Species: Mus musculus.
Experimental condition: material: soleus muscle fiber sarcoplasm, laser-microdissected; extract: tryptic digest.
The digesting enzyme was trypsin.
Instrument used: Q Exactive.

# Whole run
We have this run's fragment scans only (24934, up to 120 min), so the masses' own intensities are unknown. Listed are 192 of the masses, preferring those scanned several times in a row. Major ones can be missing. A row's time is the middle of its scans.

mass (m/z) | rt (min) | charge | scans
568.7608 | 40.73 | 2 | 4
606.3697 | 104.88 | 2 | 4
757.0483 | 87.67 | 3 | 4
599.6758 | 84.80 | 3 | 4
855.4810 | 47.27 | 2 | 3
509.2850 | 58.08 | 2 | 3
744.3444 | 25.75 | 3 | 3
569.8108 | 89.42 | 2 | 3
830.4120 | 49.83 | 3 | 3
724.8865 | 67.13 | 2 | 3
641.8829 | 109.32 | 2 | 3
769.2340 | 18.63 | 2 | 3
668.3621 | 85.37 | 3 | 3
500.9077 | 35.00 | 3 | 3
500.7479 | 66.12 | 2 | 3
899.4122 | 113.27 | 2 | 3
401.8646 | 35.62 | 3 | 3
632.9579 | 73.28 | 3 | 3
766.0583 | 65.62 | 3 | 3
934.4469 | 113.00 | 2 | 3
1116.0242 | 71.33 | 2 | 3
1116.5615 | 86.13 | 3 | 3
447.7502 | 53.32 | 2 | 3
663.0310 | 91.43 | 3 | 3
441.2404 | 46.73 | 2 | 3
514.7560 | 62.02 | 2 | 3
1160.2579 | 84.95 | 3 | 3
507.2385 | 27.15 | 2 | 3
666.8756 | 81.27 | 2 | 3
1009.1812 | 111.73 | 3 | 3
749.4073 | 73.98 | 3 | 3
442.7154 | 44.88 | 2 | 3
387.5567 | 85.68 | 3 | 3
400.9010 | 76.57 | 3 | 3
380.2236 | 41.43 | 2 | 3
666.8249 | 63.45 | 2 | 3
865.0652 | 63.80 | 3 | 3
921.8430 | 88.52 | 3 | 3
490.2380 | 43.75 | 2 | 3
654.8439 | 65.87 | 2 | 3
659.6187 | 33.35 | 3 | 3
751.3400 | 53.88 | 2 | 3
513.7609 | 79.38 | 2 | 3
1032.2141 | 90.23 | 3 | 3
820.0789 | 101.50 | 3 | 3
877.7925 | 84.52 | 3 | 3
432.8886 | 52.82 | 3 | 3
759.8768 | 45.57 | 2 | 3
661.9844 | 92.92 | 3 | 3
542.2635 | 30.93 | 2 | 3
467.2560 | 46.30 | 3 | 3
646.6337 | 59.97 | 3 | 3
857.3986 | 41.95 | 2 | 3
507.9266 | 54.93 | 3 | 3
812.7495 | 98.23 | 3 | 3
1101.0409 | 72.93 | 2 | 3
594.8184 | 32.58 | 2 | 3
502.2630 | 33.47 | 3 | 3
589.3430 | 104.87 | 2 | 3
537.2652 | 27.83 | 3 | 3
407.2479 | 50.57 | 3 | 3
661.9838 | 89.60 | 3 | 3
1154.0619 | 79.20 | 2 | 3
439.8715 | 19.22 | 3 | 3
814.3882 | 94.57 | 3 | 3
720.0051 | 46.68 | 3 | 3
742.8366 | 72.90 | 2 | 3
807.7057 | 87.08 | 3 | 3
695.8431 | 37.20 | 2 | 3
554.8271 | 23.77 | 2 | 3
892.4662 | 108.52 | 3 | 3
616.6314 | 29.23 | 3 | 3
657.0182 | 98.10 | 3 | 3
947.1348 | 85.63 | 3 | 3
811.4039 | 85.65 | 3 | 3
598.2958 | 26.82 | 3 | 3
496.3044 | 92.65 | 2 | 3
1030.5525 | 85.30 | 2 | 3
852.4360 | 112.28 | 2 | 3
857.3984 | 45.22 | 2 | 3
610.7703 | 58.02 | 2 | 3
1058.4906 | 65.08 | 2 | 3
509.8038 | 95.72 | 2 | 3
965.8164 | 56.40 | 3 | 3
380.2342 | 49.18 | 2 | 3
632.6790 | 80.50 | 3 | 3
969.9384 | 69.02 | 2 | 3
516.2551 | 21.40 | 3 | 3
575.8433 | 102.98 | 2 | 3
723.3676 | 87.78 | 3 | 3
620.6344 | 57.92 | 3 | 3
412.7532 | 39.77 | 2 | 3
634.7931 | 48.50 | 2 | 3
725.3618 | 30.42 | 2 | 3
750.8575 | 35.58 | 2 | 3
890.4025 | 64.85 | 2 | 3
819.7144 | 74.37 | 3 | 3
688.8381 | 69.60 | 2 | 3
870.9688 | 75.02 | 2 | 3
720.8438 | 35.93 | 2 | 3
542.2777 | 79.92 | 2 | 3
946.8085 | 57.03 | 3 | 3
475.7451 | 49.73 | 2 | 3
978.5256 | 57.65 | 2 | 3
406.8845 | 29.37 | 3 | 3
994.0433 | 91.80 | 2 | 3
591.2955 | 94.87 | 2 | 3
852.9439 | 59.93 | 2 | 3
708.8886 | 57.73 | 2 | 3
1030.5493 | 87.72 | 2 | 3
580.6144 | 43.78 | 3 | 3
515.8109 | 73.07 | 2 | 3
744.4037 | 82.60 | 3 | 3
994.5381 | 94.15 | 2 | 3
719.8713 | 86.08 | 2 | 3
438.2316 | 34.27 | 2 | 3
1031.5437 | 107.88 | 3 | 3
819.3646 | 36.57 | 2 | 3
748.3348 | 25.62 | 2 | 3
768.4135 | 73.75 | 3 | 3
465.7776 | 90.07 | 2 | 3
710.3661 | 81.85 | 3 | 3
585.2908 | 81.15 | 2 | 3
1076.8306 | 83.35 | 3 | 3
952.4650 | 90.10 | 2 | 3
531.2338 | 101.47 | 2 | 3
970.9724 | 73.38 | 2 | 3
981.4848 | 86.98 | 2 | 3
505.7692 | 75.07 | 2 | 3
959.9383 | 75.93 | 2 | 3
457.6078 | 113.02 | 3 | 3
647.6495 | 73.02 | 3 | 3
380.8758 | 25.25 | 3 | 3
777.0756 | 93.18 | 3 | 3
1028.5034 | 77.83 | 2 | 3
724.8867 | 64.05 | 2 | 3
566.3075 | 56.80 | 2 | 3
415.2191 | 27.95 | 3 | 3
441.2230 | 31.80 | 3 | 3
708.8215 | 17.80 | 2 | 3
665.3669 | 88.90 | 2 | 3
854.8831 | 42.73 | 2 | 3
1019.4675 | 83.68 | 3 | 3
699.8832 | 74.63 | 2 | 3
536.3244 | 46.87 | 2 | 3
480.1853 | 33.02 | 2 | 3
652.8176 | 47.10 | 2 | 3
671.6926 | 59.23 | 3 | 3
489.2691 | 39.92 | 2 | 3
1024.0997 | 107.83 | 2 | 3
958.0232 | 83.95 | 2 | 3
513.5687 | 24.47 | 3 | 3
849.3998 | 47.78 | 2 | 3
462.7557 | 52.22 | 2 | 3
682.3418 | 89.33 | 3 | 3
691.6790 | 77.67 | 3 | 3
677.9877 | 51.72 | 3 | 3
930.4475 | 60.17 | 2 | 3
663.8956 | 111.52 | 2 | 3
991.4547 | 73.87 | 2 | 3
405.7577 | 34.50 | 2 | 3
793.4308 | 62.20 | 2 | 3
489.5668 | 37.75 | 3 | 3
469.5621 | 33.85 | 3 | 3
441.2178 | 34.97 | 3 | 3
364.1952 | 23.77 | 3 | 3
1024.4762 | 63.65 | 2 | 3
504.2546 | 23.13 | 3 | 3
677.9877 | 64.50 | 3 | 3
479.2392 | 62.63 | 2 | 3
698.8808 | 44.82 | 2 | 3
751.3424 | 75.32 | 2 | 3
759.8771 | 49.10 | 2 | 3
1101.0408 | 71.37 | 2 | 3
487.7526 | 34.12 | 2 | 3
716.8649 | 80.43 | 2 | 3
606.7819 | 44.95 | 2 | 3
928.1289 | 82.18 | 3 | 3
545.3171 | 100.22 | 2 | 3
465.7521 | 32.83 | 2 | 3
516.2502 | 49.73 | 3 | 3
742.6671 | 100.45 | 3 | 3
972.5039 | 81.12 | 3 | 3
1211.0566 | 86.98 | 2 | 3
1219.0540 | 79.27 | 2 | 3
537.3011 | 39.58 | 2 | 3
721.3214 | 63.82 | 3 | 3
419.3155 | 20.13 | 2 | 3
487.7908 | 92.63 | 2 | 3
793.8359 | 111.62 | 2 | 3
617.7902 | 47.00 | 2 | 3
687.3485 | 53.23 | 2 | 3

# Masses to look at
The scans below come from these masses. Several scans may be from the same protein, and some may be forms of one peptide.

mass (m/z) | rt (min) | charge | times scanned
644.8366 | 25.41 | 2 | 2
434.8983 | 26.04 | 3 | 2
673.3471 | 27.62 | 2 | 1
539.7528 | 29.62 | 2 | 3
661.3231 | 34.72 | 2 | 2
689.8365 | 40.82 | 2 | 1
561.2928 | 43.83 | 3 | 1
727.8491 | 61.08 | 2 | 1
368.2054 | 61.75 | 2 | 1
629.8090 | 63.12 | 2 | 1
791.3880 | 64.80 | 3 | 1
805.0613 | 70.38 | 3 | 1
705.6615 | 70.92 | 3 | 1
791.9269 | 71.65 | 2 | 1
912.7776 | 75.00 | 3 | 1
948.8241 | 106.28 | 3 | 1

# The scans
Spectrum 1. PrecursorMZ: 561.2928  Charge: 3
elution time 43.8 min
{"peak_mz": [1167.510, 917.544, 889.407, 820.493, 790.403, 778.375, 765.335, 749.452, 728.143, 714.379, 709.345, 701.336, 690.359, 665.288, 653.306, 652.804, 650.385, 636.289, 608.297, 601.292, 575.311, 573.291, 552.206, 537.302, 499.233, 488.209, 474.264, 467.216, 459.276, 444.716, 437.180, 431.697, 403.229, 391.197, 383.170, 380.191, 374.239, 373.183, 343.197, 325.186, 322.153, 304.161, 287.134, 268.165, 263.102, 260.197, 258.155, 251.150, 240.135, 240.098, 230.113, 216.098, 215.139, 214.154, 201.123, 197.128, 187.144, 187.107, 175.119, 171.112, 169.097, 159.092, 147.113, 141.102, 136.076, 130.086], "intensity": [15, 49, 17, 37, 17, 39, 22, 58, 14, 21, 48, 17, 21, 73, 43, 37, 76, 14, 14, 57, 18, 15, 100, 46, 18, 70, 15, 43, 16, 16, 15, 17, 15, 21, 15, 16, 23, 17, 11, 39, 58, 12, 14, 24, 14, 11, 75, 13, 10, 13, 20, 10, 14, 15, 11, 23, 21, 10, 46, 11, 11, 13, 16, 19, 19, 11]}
Peptide matches: {"M(+15.99)THLHEPAVLYNLK": 0.70, "MTH(+15.99)LHEPAVLYNLK": 0.20}
Matched peaks (top candidate): 650.385 is y5, 749.452 is y6, 322.153 is b3-CH4SO, 917.544 is y8, 537.302 is y4, 467.216 is b8^2, 820.493 is y7, 268.165 is PAV internal, 374.239 is y3, 765.335 is b6, 391.197 is LYN internal, 136.076 is Imm-Y, 499.233 is b4, 701.336 is b6-CH4SO, 431.697 is b7^2, 380.191 is LHE internal, 459.276 is y8^2, 147.113 is y1, 383.170 is b6^2, 573.291 is b10^2, 608.297 is a5, 636.289 is b5, 260.197 is y2, 130.086 is y1-NH3

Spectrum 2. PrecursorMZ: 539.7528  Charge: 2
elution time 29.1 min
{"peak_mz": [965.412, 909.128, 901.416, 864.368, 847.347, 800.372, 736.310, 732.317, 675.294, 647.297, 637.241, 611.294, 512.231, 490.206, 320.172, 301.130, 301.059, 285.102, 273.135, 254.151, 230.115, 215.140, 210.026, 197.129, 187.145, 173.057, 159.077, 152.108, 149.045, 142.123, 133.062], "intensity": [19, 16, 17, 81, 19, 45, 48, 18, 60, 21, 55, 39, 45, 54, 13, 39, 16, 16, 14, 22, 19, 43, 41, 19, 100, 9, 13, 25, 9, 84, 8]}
Peptide matches: {"LTGAVM(+15.99)HYGN": 0.95}
Matched peaks: 187.145 is a2, 864.368 is y8, 637.241 is y5, 490.206 is y4, 736.310 is y6, 800.372 is y8-CH4SO, 215.140 is b2, 301.130 is HY internal, 254.151 is b3-H2O, 197.129 is b2-H2O, 965.412 is y9, 230.115 is TGA internal, 847.347 is y8-NH3, 901.416 is y9-CH4SO, 285.102 is M(+15.99)H internal, 273.135 is HY-CO internal, 159.077 is TG internal, 173.057 is y2-NH3, 133.062 is y1

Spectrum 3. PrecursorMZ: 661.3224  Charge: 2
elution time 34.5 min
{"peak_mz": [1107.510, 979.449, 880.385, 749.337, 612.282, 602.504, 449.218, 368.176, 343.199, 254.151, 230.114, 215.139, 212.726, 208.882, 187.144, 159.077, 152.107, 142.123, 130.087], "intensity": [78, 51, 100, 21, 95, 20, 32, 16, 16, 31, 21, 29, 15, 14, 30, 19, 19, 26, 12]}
Against scan 2, this peptide measures about 243.14 Da heavier. The peaks in common include that scan's b2. Moved by the same mass: that scan's y5 to 880.385 (y7 here), y6 to 979.449 (y8 here), y8 to 1107.510 (y10 here).
Peptide matches: {"LTGAVMHYGNMK": 0.99}
Matched peaks: 880.385 is y7, 612.282 is y5, 1107.510 is y10, 979.449 is y8, 449.218 is y4, 254.151 is b3-H2O, 187.144 is a2, 215.139 is b2, 230.114 is TGA internal, 749.337 is y6, 159.077 is TG internal, 368.176 is VMH internal, 343.199 is b4, 130.087 is y1-NH3

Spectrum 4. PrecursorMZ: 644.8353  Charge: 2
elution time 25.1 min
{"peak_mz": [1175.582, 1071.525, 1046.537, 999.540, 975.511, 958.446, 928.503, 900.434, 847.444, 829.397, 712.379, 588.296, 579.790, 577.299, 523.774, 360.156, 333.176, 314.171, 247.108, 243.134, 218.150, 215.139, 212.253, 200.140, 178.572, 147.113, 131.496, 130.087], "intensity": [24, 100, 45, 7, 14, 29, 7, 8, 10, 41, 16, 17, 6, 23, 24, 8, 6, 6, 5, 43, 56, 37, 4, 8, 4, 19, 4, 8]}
Peptide matches: {"IEAQNRPFDAK": 0.99}
Matched peaks: 1071.525 is b9, 218.150 is y2, 1046.537 is y9, 243.134 is b2, 215.139 is a2, 523.774 is y9^2, 1175.582 is y10, 577.299 is y5, 147.113 is y1, 588.296 is y10^2, 712.379 is b6, 975.511 is y8, 847.444 is y7, 360.156 is PFD internal, 130.087 is y1-NH3, 200.140 is y2-H2O, 333.176 is y3, 314.171 is b3

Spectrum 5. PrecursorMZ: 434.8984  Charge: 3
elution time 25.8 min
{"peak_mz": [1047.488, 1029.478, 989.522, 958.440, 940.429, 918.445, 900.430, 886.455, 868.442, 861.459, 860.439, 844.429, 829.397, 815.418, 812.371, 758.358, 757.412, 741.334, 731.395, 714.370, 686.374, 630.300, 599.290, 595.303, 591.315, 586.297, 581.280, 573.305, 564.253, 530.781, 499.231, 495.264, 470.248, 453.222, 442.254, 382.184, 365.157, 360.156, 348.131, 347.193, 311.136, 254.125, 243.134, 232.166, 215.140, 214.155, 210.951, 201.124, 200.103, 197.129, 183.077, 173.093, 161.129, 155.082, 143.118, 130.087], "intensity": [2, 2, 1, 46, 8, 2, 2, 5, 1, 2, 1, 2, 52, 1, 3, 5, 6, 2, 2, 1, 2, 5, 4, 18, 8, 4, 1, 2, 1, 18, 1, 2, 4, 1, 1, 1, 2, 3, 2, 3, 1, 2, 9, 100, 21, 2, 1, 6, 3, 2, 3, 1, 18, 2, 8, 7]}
Peptide matches: not identified

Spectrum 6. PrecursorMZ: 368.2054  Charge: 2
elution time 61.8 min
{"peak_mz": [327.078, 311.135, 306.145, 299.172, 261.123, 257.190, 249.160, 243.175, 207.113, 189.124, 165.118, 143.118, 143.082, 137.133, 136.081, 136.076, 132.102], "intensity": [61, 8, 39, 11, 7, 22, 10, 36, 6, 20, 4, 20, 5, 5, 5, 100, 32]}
Peptide matches: {"AAYLQGL": 0.90}
Matched peaks: 136.076 is Imm-Y, 306.145 is b3, 132.102 is y1, 189.124 is y2, 299.172 is y3-H2O, 143.082 is b2

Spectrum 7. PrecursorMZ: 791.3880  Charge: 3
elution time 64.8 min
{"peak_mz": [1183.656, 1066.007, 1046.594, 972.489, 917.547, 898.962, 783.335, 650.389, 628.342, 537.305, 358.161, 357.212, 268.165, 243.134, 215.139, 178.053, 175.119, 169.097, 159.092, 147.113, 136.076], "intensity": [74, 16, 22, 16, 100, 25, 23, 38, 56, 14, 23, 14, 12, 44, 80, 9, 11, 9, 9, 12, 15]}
Peptide matches: {"IEDM(+15.99)AMMTHLHEPAVLYNLK": 0.70, "IEDMAM(+15.99)MTHLHEPAVLYNLK": 0.10, "IEDMAMM(+15.99)THLHEPAVLYNLK": 0.10}
Matched peaks (top candidate): 917.547 is y8, 215.139 is a2, 1183.656 is y10, 243.134 is b2, 650.389 is y5, 898.962 is y15^2, 358.161 is b3, 1046.594 is y9, 136.076 is Imm-Y, 537.305 is y4, 357.212 is y3-NH3, 147.113 is y1, 268.165 is PAV internal, 169.097 is PA internal

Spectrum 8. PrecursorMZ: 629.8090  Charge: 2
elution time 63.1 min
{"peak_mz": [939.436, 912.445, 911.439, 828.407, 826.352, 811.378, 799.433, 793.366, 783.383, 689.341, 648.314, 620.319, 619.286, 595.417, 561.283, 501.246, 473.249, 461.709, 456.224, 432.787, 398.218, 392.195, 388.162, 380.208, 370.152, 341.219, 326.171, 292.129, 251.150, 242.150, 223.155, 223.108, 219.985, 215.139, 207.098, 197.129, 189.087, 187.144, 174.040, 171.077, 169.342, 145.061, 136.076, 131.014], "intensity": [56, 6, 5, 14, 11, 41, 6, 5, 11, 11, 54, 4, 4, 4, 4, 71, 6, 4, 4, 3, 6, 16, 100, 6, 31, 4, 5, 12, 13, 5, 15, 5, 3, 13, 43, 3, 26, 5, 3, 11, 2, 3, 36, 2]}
Peptide matches: {"SYHIFYQITS": 0.99}
Matched peaks: 388.162 is b3, 501.246 is b4, 939.436 is b7, 648.314 is b5, 207.098 is y2, 811.378 is b6, 136.076 is Imm-Y, 370.152 is b3-H2O, 189.087 is y2-H2O, 223.155 is HI-CO internal, 251.150 is HI internal, 215.139 is IT internal, 292.129 is YQ internal, 783.383 is a6, 473.249 is a4, 912.445 is a7+i, 398.218 is HIF internal, 187.144 is IT-CO internal, 223.108 is a2, 911.439 is a7, 242.150 is QI internal, 793.366 is b6-H2O, 620.319 is a5, 561.283 is YHIF internal, 461.709 is b7-NH3^2, 197.129 is IT-H2O internal

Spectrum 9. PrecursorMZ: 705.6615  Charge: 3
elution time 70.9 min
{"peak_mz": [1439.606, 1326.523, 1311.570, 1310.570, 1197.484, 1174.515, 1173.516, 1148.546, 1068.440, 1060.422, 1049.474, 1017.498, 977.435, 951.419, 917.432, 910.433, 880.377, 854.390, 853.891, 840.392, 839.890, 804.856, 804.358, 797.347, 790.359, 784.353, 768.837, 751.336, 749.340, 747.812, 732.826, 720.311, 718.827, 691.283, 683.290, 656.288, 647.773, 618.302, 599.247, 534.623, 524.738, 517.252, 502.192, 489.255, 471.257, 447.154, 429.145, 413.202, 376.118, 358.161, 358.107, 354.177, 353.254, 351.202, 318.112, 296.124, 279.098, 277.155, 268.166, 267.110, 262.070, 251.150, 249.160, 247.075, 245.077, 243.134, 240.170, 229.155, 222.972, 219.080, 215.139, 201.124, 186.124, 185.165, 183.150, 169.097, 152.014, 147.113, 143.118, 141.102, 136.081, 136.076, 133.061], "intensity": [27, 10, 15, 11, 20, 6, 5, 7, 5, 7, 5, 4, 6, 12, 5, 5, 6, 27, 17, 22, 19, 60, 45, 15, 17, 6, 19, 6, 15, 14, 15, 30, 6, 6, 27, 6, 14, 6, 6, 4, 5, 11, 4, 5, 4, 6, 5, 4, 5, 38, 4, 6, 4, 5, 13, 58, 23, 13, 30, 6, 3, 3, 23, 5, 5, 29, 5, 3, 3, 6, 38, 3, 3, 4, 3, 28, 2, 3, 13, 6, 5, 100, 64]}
Peptide matches: {"IEDMAMMTHLHEPAVLYN": 0.99}
Matched peaks: 136.076 is Imm-Y, 133.061 is y1, 804.856 is b14^2+i, 296.124 is y2, 804.358 is b14^2, 358.161 is b3, 215.139 is a2, 268.166 is PAV internal, 720.311 is b12^2, 243.134 is b2, 169.097 is PA internal, 854.390 is b15^2+i, 1439.606 is b12, 249.160 is LY-CO internal, 279.098 is y2-NH3, 768.837 is b13^2, 853.891 is b15^2, 1311.570 is b11+i, 318.112 is DMA internal, 277.155 is LY internal, 1310.570 is b11, 517.252 is HLHE internal, 1060.422 is b9, 447.154 is EDMA internal, 1174.515 is b10+i, 219.080 is DM-CO internal, 141.102 is PA-CO internal, 267.110 is HE internal, 691.283 is b6, 376.118 is EDM internal, 910.433 is b16^2, 489.255 is THLH internal, 247.075 is DM internal, 245.077 is ED internal, 1173.516 is b10, 358.107 is EDM-H2O internal, 251.150 is HL internal

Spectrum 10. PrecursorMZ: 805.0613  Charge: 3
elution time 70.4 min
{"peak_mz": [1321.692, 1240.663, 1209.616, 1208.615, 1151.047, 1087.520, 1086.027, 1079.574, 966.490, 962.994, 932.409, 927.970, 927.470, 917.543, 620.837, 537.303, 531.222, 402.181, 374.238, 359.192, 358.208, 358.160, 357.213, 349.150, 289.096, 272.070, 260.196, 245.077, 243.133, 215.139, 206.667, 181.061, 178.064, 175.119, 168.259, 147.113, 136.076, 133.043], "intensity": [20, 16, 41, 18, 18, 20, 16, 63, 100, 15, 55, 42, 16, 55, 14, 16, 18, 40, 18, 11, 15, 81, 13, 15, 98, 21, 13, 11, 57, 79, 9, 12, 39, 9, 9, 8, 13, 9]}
Peptide matches: {"IEDMAMMTHLH(+57.02)EPAVLYNLK": 0.60, "IEDMAMMTHLHE(+57.02)PAVLYNLK": 0.15}
Matched peaks (top candidate): 358.160 is b3, 215.139 is a2, 243.133 is b2, 917.543 is y8, 374.238 is y3, 537.303 is y4, 1086.027 is y18^2, 1240.663 is y10, 927.470 is y15^2, 962.994 is y16^2, 620.837 is y10^2, 136.076 is Imm-Y, 357.213 is y3-NH3, 260.196 is y2, 147.113 is y1

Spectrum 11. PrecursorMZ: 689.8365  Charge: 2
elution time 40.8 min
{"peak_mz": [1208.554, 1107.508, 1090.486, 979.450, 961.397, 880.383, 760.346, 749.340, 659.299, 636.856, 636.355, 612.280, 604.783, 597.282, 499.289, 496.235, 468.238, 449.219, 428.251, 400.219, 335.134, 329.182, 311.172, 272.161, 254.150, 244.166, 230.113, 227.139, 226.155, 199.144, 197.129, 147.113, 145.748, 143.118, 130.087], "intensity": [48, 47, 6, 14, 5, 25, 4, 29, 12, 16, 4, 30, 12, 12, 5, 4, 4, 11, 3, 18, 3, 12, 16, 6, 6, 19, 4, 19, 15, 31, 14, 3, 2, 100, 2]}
Compared with scan 3, the neutral mass is about 57.03 Da heavier. The peaks in common include scan 3's y4, y5, y6, y7, y8 and y10. Moved by the same mass: scan 3's b2 to 272.161, b4 to 400.219.
Peptide matches: {"(+57.02)-LTGAVMHYGNMK": 0.80}
Matched peaks: 143.118 is a1, 1208.554 is y11, 1107.508 is y10, 612.280 is y5, 749.340 is y6, 880.383 is y7, 244.166 is a2, 400.219 is b4, 311.172 is b3-H2O, 979.450 is y8, 329.182 is b3, 604.783 is y11^2, 449.219 is y4, 1090.486 is y10-NH3, 254.150 is b2-H2O, 272.161 is b2, 499.289 is b5, 230.113 is TGA internal, 335.134 is YGN internal, 147.113 is y1, 130.087 is y1-NH3

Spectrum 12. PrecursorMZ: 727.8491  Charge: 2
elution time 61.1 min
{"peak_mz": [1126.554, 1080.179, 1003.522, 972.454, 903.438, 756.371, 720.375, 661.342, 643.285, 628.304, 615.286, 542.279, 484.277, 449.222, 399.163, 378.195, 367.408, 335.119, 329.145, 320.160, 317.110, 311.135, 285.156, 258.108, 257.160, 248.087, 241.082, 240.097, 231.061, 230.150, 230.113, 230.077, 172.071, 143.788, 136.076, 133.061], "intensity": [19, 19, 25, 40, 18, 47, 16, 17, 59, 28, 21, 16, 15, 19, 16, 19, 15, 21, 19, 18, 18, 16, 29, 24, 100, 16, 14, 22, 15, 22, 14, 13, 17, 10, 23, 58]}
Peptide matches: {"QEAPPHIFSISDN": 0.90}
Matched peaks: 643.285 is b6-NH3, 133.061 is y1, 756.371 is b7-NH3, 258.108 is b2, 240.097 is b2-H2O, 335.119 is y3, 329.145 is b3, 378.195 is b7-H2O^2, 1126.554 is y10, 317.110 is y3-H2O, 903.438 is b8-NH3, 311.135 is b3-H2O, 248.087 is y2, 231.061 is y2-NH3, 241.082 is b2-NH3, 230.113 is a2, 230.077 is y2-H2O

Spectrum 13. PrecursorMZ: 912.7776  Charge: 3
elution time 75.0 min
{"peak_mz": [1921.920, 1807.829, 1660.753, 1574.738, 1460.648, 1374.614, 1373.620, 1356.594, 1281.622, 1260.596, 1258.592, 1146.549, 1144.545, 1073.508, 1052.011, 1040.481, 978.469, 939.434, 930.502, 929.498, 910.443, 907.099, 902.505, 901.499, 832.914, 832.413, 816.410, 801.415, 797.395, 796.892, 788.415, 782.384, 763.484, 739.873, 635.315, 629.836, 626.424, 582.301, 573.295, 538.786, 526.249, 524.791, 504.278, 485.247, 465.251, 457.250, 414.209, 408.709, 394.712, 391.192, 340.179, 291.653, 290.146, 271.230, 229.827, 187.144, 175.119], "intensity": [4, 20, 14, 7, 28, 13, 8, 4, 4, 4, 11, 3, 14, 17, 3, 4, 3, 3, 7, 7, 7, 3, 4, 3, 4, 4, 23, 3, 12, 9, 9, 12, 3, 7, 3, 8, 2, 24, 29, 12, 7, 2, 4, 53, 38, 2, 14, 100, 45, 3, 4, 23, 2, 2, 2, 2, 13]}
Peptide matches: {"RQEAPPHIFSISDNAYQFMLTDR": 0.99}
Matched peaks: 408.709 is b7^2, 485.247 is b4, 465.251 is b8^2, 573.295 is b10-H2O^2, 1460.648 is y12, 582.301 is b5, 291.653 is b5^2, 816.410 is b7, 1807.829 is y15, 1073.508 is y8, 1144.545 is y9, 414.209 is b3, 1660.753 is y14, 1374.614 is y11+i, 175.119 is y1, 538.786 is b9^2, 797.395 is b14^2+i, 782.384 is y6, 1258.592 is y10, 788.415 is a7, 796.892 is b14^2, 629.836 is b11-H2O^2, 1373.620 is y11, 930.502 is b8+i, 910.443 is y7, 929.498 is b8, 739.873 is b13^2, 832.914 is b15^2+i, 1356.594 is y11-NH3, 832.413 is b15^2, 504.278 is y4, 340.179 is b6^2, 391.192 is y3, 907.099 is precursor-NH3^3, 901.499 is a8, 635.315 is y5, 457.250 is a4, 290.146 is y2

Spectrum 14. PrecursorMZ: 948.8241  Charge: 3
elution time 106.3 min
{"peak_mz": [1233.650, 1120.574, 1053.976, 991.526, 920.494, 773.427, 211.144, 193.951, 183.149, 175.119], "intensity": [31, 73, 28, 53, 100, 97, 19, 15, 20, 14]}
Peptide matches: {"MQGTLEDQIISANPLLEAFGNAK(+27.99)TVR": 0.40}
Matched peaks: 920.494 is y8, 773.427 is y7, 1120.574 is y10, 991.526 is y9, 1233.650 is y11, 183.149 is PL-CO internal, 211.144 is PL internal, 175.119 is y1

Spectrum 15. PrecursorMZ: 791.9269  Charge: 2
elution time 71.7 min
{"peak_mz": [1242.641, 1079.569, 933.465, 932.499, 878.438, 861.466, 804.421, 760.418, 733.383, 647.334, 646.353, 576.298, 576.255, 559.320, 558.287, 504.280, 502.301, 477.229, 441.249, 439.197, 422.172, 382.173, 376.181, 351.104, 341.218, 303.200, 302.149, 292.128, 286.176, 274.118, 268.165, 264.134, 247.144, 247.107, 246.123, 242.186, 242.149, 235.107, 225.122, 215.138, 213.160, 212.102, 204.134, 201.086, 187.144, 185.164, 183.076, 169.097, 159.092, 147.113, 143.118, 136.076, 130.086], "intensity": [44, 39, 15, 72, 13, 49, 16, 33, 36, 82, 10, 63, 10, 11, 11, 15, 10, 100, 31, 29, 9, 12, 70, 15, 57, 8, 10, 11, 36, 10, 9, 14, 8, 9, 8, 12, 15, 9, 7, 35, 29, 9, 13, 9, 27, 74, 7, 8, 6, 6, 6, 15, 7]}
Peptide matches: {"VIQYFATIAVTGD(+57.02)K": 0.60, "VIQYFATIAVTGDK(+57.02)": 0.10}
Matched peaks (top candidate): 477.229 is y4, 647.334 is y6, 185.164 is a2, 932.499 is y9, 376.181 is y3, 576.298 is y5, 341.218 is b3, 861.466 is y8, 1242.641 is y11, 1079.569 is y10, 733.383 is y13-H2O^2, 286.176 is ATI internal, 215.138 is TI internal, 760.418 is y7, 213.160 is b2, 439.197 is QYF internal, 187.144 is TI-CO internal, 504.280 is b4, 242.149 is IQ internal, 136.076 is Imm-Y, 264.134 is QY-CO internal, 382.173 is YFA internal, 292.128 is QY internal, 558.287 is y5-H2O, 268.165 is ATI-H2O internal, 130.086 is y1-NH3, 147.113 is y1

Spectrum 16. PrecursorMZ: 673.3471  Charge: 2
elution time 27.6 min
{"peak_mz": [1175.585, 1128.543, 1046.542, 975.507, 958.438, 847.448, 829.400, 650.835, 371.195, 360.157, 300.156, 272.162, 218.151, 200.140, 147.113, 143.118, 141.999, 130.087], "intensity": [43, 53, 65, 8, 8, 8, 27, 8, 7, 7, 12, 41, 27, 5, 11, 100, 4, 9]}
Against scan 4, the neutral mass is about 57.02 Da heavier. Shared peaks include that scan's y1, y2, y7, y8, y9 and y10. Moved by the same mass: scan 4's b2 to 300.156, b3 to 371.195, b9 to 1128.543.
Peptide matches: {"(+57.02)-IEAQNRPFDAK": 0.85}
Matched peaks: 143.118 is a1, 1046.542 is y9, 1128.543 is b9, 1175.585 is y10, 272.162 is a2, 218.151 is y2, 300.156 is b2, 147.113 is y1, 130.087 is y1-NH3, 847.448 is y7, 975.507 is y8, 371.195 is b3, 360.157 is PFD internal, 200.140 is y2-H2O

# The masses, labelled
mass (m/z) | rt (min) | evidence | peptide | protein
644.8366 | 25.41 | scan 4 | IEAQNRPFDAK | Myh2
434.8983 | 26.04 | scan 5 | unknown | -
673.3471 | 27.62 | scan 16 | (+57.02)-IEAQNRPFDAK | Myh2
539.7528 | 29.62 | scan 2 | LTGAVM(+15.99)HYGN | Myh2 (or a close relative)
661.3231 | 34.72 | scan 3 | LTGAVMHYGNMK | Myh2 (or a close relative)
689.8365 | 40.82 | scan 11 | (+57.02)-LTGAVMHYGNMK (uncertain) | Myh2 (or a close relative), if the peptide is right
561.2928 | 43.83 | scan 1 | M(+15.99)THLHEPAVLYNLK (site uncertain) | Myh2 (or a close relative)
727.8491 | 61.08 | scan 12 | QEAPPHIFSISDN | Myh2 (or a close relative)
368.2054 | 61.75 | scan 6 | AAYLQGL | Myh2
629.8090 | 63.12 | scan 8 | SYHIFYQITS | Myh2 (or a close relative)
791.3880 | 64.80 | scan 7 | IEDM(+15.99)AMMTHLHEPAVLYNLK (site uncertain) | Myh2 (or a close relative)
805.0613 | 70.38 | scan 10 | IEDMAMMTHLH(+57.02)EPAVLYNLK (uncertain) | Myh2 (or a close relative), if the peptide is right
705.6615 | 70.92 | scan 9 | IEDMAMMTHLHEPAVLYN | Myh2 (or a close relative)
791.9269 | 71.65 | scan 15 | VIQYFATIAVTGD(+57.02)K (uncertain) | Myh2 (or a close relative), if the peptide is right
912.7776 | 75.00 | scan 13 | RQEAPPHIFSISDNAYQFMLTDR | Myh2 (or a close relative)
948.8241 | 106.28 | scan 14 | MQGTLEDQIISANPLLEAFGNAK(+27.99)TVR (only a guess) | Myh2 (or a close relative), if the peptide is right

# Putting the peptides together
- Scans 1, 2, 3, 4, 6, 7, 8, 9, 12, 13 and 16: 10 peptides of Myosin-2 (Myh2, G3UW82). These scans cover residues 25-35, 88-107, 148-170, 285-294, 355-366 and 387-393 of its 1942 residues. 8 of the peptides could also come from a close relative. Scans 10, 11, 14 and 15 may belong here too.